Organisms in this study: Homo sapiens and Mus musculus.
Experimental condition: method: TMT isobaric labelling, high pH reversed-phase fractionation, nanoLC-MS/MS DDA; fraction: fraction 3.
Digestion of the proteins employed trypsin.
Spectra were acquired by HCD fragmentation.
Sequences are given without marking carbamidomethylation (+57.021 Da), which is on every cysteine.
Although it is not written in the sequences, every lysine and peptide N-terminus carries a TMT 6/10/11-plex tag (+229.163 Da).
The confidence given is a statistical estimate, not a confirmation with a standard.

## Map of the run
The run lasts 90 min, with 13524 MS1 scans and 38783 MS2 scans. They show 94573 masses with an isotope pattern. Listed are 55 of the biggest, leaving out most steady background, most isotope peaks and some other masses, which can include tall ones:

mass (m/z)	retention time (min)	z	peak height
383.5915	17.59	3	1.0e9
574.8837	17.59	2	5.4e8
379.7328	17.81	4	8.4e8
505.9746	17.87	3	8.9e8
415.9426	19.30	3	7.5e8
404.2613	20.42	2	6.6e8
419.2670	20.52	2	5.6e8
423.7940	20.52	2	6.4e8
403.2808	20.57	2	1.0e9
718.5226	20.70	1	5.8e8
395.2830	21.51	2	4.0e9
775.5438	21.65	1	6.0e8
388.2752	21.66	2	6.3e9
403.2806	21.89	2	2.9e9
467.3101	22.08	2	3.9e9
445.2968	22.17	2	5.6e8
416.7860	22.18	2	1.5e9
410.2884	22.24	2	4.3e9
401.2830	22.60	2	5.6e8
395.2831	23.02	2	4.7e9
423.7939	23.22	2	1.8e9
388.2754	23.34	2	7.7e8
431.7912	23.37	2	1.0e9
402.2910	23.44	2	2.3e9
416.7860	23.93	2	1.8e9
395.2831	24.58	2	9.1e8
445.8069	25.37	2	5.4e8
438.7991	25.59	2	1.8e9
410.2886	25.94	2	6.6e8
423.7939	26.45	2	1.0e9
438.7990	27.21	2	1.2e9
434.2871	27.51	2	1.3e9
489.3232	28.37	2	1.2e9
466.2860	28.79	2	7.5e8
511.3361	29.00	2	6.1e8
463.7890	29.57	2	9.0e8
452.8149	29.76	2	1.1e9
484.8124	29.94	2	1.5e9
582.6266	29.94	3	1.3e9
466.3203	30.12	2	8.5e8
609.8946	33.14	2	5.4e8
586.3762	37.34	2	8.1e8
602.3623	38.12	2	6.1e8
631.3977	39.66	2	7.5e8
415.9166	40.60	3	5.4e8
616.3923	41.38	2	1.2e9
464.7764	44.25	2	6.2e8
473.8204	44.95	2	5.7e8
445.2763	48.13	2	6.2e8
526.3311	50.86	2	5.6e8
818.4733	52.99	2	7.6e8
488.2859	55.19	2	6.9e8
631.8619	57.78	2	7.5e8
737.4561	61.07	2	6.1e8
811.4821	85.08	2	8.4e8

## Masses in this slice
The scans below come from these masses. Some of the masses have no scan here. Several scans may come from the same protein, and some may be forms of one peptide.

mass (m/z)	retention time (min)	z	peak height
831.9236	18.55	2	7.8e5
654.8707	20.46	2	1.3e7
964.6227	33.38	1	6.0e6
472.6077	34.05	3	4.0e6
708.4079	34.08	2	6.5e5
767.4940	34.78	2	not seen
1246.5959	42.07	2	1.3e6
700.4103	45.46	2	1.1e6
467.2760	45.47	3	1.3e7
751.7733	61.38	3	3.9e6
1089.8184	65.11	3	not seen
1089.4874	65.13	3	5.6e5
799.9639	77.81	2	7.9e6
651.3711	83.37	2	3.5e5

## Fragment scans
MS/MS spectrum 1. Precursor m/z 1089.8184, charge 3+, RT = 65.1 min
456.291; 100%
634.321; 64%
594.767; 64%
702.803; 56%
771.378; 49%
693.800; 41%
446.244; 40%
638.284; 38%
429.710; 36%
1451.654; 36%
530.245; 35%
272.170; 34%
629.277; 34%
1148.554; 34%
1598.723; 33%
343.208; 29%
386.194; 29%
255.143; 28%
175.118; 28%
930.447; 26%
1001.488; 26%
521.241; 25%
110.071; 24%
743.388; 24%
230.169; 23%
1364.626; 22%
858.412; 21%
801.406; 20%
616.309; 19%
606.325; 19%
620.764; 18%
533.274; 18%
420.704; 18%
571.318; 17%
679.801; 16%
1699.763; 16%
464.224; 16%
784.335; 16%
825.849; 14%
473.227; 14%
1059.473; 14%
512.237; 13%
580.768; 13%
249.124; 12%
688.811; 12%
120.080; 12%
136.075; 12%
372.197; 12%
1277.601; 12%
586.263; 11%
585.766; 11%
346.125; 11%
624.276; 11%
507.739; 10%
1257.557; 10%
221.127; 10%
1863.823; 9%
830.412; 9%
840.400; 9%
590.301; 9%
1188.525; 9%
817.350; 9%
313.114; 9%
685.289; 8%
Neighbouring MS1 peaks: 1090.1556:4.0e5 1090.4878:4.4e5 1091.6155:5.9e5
Peaks accounted for: y1 +R = 175.118 | y2 +P = 272.170 | y3 +A = 343.208 | y4 +I = 456.291 | y5 +D = 571.318 | y7 +TE = 801.406 | y8 +E = 930.447 | y9 +A = 1001.488 | y10 +F = 1148.554 | y11 +E = 1277.601 | y12 +S = 1364.626 | y13 +S = 1451.654 | y14 +F = 1598.723 | y15 +T = 1699.763 | b2 +TD = 446.244 | b3 +S = 533.274 | b4 +T = 634.321 | b5 +H = 771.378 | b5²⁺ = 386.194 | b6 +S = 858.412 | b6²⁺ = 429.710 | b7²⁺ +S = 473.227 | b8²⁺ +N = 530.245 | b9 +E = 1188.525 | b9²⁺ = 594.767 | b10²⁺ +S = 638.284 | b11²⁺ +E = 702.803 | b12²⁺ +Y = 784.335 | y2-NH3 = 255.143 | b4-H2O = 616.309 | b6-H2O = 840.400 | b6-H2O²⁺ = 420.704 | b7-H2O²⁺ = 464.224 | b8-H2O²⁺ = 521.241 | b9-H2O²⁺ = 585.766 | b10-H2O = 1257.557 | b10-H2O²⁺ = 629.277 | b11-H2O²⁺ = 693.800 | b13-H2O²⁺ = 825.849 | a4 = 606.325 | a5 = 743.388 | a6 = 830.412 | int. TF-CO = 221.127 | int. TF = 249.124 | int. ESE = 346.125 | imm H = 110.071 | imm F = 120.080 | imm Y = 136.075 | intact tag = 230.169 | b9-H2O²⁺+i = 586.263
Top hit: TDSTHSSNESEYTFSSEFAETEDIAPR via the M+1 peak 0.99
Source protein: Unconventional myosin-Va (Myo5a, Q99104)

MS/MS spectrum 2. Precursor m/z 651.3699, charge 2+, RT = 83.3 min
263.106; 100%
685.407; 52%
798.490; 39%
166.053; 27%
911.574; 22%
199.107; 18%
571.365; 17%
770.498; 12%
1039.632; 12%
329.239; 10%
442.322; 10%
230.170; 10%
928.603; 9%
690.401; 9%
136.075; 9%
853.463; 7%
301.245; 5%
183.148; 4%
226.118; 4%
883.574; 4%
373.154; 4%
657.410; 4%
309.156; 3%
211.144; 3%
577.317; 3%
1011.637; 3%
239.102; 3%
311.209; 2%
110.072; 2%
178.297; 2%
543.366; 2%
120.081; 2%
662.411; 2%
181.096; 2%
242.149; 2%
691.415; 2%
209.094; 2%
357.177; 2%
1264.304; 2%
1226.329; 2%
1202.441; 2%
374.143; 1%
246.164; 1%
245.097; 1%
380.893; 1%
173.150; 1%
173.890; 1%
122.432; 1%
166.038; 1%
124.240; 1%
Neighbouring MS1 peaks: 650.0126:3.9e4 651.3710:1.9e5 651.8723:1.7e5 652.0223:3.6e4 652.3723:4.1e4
Peaks accounted for: y1 +M(ox) = 166.053 | y2 +P = 263.106 | b1 +V = 329.239 | b2 +L = 442.322 | b3 +E = 571.365 | b4 +N = 685.407 | b5 +I = 798.490 | b6 +L = 911.574 | b7 +Q = 1039.632 | y2-CH4SO = 199.107 | y2-H2O = 245.097 | y3-H2O = 373.154 | a1 = 301.245 | a3 = 543.366 | a4 = 657.410 | a5 = 770.498 | a6 = 883.574 | a7 = 1011.637 | int. QP = 226.118 | int. LQ = 242.149 | int. LEN = 357.177 | intact tag = 230.170
Top hit: VLENILQPM(ox) 0.99
Source protein: Unconventional myosin-Va (Myo5a, Q99104)

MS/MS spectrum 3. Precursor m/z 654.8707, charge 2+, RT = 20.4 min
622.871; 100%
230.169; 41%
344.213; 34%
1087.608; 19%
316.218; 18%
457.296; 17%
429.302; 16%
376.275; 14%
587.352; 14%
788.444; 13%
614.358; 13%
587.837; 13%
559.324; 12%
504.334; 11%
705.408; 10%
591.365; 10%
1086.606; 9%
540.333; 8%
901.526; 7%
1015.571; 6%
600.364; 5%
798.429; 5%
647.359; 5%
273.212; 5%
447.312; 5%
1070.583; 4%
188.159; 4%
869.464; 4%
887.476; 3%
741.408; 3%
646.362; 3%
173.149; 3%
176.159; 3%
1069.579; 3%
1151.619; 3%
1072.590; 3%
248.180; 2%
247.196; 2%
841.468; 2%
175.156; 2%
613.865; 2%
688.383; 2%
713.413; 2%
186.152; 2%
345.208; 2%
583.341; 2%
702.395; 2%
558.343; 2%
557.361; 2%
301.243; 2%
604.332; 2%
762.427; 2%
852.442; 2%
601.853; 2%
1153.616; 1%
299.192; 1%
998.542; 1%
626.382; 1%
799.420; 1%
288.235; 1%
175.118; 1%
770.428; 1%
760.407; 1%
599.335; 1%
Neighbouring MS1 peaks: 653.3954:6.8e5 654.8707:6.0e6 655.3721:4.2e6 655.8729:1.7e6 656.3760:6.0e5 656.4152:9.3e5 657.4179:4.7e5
Peaks accounted for: y1 +K = 376.275 | y2 +A = 447.312 | y3 +G = 504.334 | y4 +S = 591.365 | y5 +N = 705.408 | y6 +M(ox) = 852.442 | b1 +N = 344.213 | b2 +L = 457.296 | b3 +M(ox) = 604.332 | y5-NH3 = 688.383 | y6-CH4SO = 788.444 | y7-CH4SO = 901.526 | b3-CH4SO = 540.333 | b5-CH4SO = 741.408 | b6-CH4SO = 798.429 | b7-CH4SO = 869.464 | a1 = 316.218 | a2 = 429.302 | parent-CH4SO²⁺ = 622.871 | parent-NH3²⁺ = 646.362 | intact tag = 230.169
Top hit: NLM(ox)NSGAK 0.99
Source protein: Unconventional myosin-Va (Myo5a, Q99104)

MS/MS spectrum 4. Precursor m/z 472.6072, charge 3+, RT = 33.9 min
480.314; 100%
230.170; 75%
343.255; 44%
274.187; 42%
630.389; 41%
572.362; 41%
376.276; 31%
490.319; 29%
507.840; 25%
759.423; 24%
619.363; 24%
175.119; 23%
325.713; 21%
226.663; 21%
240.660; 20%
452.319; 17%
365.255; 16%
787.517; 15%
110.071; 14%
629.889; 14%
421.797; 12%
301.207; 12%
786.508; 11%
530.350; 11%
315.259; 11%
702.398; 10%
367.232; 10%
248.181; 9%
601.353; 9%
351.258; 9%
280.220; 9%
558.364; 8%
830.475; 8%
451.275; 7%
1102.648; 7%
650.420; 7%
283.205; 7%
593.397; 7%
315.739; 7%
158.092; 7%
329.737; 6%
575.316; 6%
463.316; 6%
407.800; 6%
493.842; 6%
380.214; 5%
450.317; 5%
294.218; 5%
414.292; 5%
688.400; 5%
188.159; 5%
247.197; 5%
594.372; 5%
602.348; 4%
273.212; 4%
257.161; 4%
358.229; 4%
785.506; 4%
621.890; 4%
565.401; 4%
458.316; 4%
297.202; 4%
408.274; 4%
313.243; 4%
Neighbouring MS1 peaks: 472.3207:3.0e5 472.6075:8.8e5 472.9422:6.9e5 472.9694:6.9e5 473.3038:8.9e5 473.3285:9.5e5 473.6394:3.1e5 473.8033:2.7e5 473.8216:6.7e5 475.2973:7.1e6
Peaks accounted for: y1 +K = 376.276 | y2 +N = 490.319 | y3 +E = 619.363 | b1 +L = 343.255 | b2 +H = 480.314 | b2²⁺ = 240.660 | b3 +I = 593.397 | b3²⁺ = 297.202 | b4 +G = 650.420 | b4²⁺ = 325.713 | y3-H2O = 601.353 | y4-CH4SO = 702.398 | y5-CH4SO = 759.423 | a1 = 315.259 | a2 = 452.319 | a3 = 565.401 | parent-CH4SO³⁺ = 451.275 | imm H = 110.071 | intact tag = 230.170
Top hit: LHIGM(ox)ENK 0.99
Source protein: Unconventional myosin-Va (Myo5a, Q99104)

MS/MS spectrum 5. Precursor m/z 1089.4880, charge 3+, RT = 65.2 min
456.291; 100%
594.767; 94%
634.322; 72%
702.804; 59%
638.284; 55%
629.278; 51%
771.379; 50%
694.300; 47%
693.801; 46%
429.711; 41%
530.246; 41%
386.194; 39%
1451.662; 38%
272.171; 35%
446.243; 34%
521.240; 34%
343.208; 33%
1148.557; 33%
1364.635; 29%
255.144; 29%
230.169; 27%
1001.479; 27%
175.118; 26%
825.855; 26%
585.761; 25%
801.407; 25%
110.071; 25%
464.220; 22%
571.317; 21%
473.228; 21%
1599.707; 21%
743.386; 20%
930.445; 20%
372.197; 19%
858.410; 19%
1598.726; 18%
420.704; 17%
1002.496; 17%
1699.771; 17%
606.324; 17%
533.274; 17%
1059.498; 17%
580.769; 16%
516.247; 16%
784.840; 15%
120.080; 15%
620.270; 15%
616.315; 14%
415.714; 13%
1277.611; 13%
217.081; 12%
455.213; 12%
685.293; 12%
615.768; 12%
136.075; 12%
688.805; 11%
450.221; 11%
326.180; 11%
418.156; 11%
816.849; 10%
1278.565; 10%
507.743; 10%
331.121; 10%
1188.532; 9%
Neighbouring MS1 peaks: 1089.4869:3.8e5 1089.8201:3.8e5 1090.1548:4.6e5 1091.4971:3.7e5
Peaks accounted for: y1 +R = 175.118 | y2 +P = 272.171 | y3 +A = 343.208 | y4 +I = 456.291 | y5 +D = 571.317 | y7 +TE = 801.407 | y8 +E = 930.445 | y9 +A = 1001.479 | y10 +F = 1148.557 | y11 +E = 1277.611 | y12 +S = 1364.635 | y13 +S = 1451.662 | y14 +F = 1598.726 | y15 +T = 1699.771 | b2 +TD = 446.243 | b3 +S = 533.274 | b4 +T = 634.322 | b5 +H = 771.379 | b5²⁺ = 386.194 | b6 +S = 858.410 | b6²⁺ = 429.711 | b7²⁺ +S = 473.228 | b8 +N = 1059.498 | b8²⁺ = 530.246 | b9 +E = 1188.532 | b9²⁺ = 594.767 | b10²⁺ +S = 638.284 | b11²⁺ +E = 702.804 | y2-NH3 = 255.144 | y3-NH3 = 326.180 | b4-H2O = 616.315 | b6-H2O²⁺ = 420.704 | b7-H2O²⁺ = 464.220 | b8-H2O²⁺ = 521.240 | b9-H2O²⁺ = 585.761 | b10-H2O²⁺ = 629.278 | b11-H2O²⁺ = 693.801 | b11-NH3²⁺ = 694.300 | b13-H2O²⁺ = 825.855 | a4 = 606.324 | a5 = 743.386 | int. ES = 217.081 | int. SNE = 331.121 | int. SSNE = 418.156 | imm H = 110.071 | imm F = 120.080 | imm Y = 136.075 | intact tag = 230.169
Top hit: TDSTHSSNESEYTFSSEFAETEDIAPR 0.99
Source protein: Unconventional myosin-Va (Myo5a, Q99104)

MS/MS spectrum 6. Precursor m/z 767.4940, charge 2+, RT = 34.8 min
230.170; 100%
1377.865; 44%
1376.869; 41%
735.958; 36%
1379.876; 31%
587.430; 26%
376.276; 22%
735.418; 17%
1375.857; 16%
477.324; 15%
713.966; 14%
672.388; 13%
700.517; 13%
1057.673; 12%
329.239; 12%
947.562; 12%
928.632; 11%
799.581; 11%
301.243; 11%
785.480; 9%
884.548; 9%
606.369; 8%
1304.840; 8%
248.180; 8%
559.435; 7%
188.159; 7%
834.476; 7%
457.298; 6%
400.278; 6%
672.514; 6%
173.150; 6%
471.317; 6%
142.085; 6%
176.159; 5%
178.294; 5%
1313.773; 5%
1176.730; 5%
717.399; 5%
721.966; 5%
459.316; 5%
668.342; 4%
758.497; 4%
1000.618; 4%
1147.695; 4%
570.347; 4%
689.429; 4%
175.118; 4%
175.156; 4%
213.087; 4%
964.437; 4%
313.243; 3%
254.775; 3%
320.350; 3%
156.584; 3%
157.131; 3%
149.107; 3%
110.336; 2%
Peaks accounted for: y1 +K = 376.276 | y2 +T = 477.324 | y3 +E = 606.369 | y4 +E = 735.418 | y5 +V = 834.476 | y6 +L = 947.562 | b1 +K = 587.430 | b2 +L = 700.517 | b3 +V = 799.581 | b4 +E = 928.632 | b5 +E = 1057.673 | y2-H2O = 459.316 | y4-H2O = 717.399 | a1 = 559.435 | a2 = 672.514 | parent-H2O²⁺ = 758.497 | intact tag = 230.170
Top hit: KLVEETK 0.99
Source protein: Unconventional myosin-Va (Myo5a, Q99104)

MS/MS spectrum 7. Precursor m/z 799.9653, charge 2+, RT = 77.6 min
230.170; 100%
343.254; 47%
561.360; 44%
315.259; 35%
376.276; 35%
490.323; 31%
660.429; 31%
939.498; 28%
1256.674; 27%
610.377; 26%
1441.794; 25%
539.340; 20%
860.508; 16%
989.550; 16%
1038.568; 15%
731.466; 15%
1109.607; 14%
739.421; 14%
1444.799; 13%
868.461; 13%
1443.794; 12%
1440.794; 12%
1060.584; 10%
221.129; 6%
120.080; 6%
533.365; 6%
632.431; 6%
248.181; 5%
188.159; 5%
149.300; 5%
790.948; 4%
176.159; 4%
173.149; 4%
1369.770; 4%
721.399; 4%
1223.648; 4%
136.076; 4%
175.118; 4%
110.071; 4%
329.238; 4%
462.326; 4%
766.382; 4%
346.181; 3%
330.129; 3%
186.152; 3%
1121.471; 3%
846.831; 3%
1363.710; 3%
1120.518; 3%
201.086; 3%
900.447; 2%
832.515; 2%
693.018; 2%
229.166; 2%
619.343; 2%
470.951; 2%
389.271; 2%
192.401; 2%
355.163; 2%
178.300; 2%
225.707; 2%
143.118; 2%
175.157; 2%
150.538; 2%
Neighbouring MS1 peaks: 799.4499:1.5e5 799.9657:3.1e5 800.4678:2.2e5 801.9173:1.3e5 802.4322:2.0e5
Peaks accounted for: y1 +K = 376.276 | y2 +Y = 539.340 | y3 +A = 610.377 | y4 +E = 739.421 | y5 +E = 868.461 | y6 +A = 939.498 | y7 +V = 1038.568 | y8 +A = 1109.607 | y9 +F = 1256.674 | b1 +I = 343.254 | b2 +F = 490.323 | b3 +A = 561.360 | b4 +V = 660.429 | b5 +A = 731.466 | b6 +E = 860.508 | b7 +E = 989.550 | b8 +A = 1060.584 | b9 +Y = 1223.648 | a1 = 315.259 | a2 = 462.326 | a3 = 533.365 | a4 = 632.431 | a6 = 832.515 | int. AE = 201.086 | int. AEE = 330.129 | imm F = 120.080 | imm Y = 136.076 | intact tag = 230.170
Top hit: IFAVAEEAYK 0.99
Source protein: Unconventional myosin-Va (Myo5a, Q99104) (or a close relative)

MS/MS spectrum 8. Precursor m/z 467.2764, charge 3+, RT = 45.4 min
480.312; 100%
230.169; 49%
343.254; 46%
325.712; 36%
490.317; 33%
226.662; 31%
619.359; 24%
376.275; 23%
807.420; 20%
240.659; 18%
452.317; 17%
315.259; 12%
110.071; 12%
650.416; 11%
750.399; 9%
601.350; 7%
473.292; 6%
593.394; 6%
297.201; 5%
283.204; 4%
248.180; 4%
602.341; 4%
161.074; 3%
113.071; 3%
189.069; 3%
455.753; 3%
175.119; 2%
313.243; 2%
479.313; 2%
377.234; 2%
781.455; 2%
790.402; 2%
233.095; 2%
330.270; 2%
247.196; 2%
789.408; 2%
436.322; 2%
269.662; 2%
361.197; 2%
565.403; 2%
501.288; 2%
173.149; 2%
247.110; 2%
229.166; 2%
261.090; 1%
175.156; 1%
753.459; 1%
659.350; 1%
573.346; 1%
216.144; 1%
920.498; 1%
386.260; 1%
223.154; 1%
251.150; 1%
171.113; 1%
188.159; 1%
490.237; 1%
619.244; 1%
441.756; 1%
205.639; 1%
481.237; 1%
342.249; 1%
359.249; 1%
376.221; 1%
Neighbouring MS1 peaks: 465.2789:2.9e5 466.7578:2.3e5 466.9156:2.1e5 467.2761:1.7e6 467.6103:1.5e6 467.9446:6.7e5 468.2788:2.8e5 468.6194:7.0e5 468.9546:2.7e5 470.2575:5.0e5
Against scan 4, the neutral mass is about 15.99 Da lighter. The peaks in common include that scan's b2²⁺, b3, b3²⁺, b4, b4²⁺, y1, y2 and y3.
Peaks accounted for: y1 +K = 376.275 | y2 +N = 490.317 | y3 +E = 619.359 | y4 +M = 750.399 | y5 +G = 807.420 | y6 +I = 920.498 | b1 +L = 343.254 | b2 +H = 480.312 | b2²⁺ = 240.659 | b3 +I = 593.394 | b3²⁺ = 297.201 | b4 +G = 650.416 | b4²⁺ = 325.712 | b5 +M = 781.455 | b6²⁺ +E = 455.753 | y1-NH3 = 359.249 | y2-NH3 = 473.292 | y3-H2O = 601.350 | y5-H2O = 789.408 | y5-NH3 = 790.402 | a1 = 315.259 | a2 = 452.317 | a3 = 565.403 | a5 = 753.459 | int. GM-CO = 161.074 | int. IG = 171.113 | int. GM = 189.069 | int. HI-CO = 223.154 | int. ME-CO = 233.095 | int. HI = 251.150 | int. ME = 261.090 | imm H = 110.071 | intact tag = 230.169
Top hit: LHIGMENK 0.99
Source protein: Unconventional myosin-Va (Myo5a, Q99104)

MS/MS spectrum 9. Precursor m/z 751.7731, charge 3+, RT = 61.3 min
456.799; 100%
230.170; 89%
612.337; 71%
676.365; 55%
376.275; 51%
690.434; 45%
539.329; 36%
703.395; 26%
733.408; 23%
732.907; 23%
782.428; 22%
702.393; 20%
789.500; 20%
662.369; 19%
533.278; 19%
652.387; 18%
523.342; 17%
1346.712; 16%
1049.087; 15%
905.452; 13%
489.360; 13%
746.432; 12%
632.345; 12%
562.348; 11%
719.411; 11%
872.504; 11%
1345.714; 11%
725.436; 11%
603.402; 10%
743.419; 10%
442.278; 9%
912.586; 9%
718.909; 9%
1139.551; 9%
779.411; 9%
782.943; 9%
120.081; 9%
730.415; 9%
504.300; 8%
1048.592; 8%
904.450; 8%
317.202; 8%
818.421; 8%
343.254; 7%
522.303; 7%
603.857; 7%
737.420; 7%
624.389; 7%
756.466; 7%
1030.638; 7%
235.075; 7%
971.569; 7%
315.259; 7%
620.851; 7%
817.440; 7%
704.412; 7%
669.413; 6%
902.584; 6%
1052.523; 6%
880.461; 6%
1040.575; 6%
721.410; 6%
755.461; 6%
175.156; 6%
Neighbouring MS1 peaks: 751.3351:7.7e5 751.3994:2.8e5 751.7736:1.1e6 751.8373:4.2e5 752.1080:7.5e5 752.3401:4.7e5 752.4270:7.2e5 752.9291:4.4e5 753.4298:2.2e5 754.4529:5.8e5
Peaks accounted for: y1 +K = 376.275 | y2 +L = 489.360 | y3 +N = 603.402 | y4 +S = 690.434 | y5 +V = 789.500 | y6 +L = 902.584 | y7 +Q = 1030.638 | b4²⁺ = 504.300 | b6²⁺ +TD = 612.337 | b7²⁺ +Q = 676.365 | b8²⁺ +L = 732.907 | b10-NH3²⁺ = 817.440 | intact tag = 230.170 | b8²⁺+i = 733.408
Top hit: YKQETDQLVSNLK 0.99
Source protein: Unconventional myosin-Va (Myo5a, Q99104)

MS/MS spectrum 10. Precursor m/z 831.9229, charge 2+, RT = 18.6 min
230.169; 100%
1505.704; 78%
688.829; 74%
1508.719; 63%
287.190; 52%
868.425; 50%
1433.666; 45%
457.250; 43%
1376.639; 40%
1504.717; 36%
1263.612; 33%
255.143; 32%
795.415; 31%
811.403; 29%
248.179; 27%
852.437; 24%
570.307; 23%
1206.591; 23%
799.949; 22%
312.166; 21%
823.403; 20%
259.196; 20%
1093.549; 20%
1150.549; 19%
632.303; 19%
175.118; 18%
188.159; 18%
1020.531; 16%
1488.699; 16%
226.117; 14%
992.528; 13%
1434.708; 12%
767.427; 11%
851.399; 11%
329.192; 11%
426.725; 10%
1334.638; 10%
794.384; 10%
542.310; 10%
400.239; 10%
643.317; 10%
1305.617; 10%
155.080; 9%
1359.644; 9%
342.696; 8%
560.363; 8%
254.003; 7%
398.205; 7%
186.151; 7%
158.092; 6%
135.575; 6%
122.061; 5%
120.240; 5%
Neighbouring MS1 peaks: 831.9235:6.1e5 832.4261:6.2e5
Peaks accounted for: y1 +R = 175.118 | y3 +GP = 329.192 | y4 +Q = 457.250 | y6 +GE = 643.317 | y8 +PA = 811.403 | y9 +G = 868.425 | y11 +PQ = 1093.549 | y12 +G = 1150.549 | y13 +P(ox) = 1263.612 | y13²⁺ = 632.303 | y14 +P(ox) = 1376.639 | y14²⁺ = 688.829 | b1 +G = 287.190 | b2 +P(ox) = 400.239 | b4 +P(ox)G = 570.307 | b6 +PQ = 795.415 | b7 +G = 852.437 | b9 +PA = 1020.531 | b11 +GE = 1206.591 | b12 +Q = 1334.638 | b14 +GP = 1488.699 | y1-NH3 = 158.092 | y2-NH3 = 255.143 | y3-NH3 = 312.166 | y8-NH3 = 794.384 | y9-NH3 = 851.399 | y14-NH3 = 1359.644 | a1 = 259.196 | a4 = 542.310 | a6 = 767.427 | a9 = 992.528 | parent-NH3²⁺ = 823.403 | int. GP = 155.080 | int. PQ = 226.117 | intact tag = 230.169
Top hit: GP(ox)P(ox)GPQGPAGEQGPR 0.90
Source protein: Collagen alpha-1(II) chain (Col2a1, P28481)

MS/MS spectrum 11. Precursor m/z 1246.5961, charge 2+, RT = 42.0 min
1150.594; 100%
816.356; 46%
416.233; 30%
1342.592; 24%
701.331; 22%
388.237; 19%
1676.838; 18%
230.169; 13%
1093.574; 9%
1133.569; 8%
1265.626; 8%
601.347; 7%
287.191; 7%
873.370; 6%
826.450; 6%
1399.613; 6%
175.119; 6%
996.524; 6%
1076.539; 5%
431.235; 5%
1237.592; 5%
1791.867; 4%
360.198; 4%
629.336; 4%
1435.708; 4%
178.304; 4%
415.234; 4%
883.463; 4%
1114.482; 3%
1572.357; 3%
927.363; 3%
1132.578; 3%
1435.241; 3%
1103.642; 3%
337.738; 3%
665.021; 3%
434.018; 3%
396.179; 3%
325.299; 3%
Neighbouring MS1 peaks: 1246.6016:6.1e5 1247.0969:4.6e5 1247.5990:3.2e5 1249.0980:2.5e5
Peaks accounted for: y1 +R = 175.119 | y3 +GQ = 360.198 | y4 +A = 431.235 | y8 = 826.450 | y9 +G = 883.463 | y10 +P(ox) = 996.524 | y11 +P = 1093.574 | y12 +G = 1150.594 | y13 +D = 1265.626 | y18 = 1676.838 | y19 +D = 1791.867 | b1 +G = 287.191 | b2 +E = 416.233 | b5 +P(ox)GD = 701.331 | b6 +D = 816.356 | b7 +G = 873.370 | b10 +PSG = 1114.482 | b12 +LD = 1342.592 | b13 +G = 1399.613 | y11-NH3 = 1076.539 | y12-NH3 = 1133.569 | a2 = 388.237 | parent-H2O²⁺ = 1237.592 | intact tag = 230.169
Top hit: GEP(ox)GDDGPSGLDGPP(ox)GPQGLAGQR 0.70
Source protein: Collagen alpha-1(II) chain (Col2a1, P28481), if the peptide is right

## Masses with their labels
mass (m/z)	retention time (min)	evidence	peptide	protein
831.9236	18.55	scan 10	GP(ox)P(ox)GPQGPAGEQGPR	Col2a1
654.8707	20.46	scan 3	NLM(ox)NSGAK	Myo5a
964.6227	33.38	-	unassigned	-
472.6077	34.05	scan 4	LHIGM(ox)ENK	Myo5a
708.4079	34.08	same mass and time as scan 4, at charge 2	LHIGM(ox)ENK	Myo5a
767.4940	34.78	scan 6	KLVEETK	Myo5a
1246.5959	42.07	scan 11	GEP(ox)GDDGPSGLDGPP(ox)GPQGLAGQR (uncertain)	Col2a1, if the peptide is right
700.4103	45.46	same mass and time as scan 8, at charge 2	LHIGMENK	Myo5a
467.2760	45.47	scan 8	LHIGMENK	Myo5a
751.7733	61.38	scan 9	YKQETDQLVSNLK	Myo5a
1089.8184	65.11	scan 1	TDSTHSSNESEYTFSSEFAETEDIAPR via the M+1 peak	Myo5a
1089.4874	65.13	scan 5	TDSTHSSNESEYTFSSEFAETEDIAPR	Myo5a
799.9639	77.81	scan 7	IFAVAEEAYK	Myo5a (or a close relative)
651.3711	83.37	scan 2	VLENILQPM(ox)	Myo5a

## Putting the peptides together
- Scans 1, 2, 3, 4, 5, 6, 7, 8 and 9: 7 peptides of Unconventional myosin-Va (Myo5a, Q99104). These scans cover residues 139-148, 921-928, 1016-1028, 1059-1065, 1113-1139, 1614-1622 and 1732-1739 of its 1853 residues. 1 of the peptides could also come from a close relative.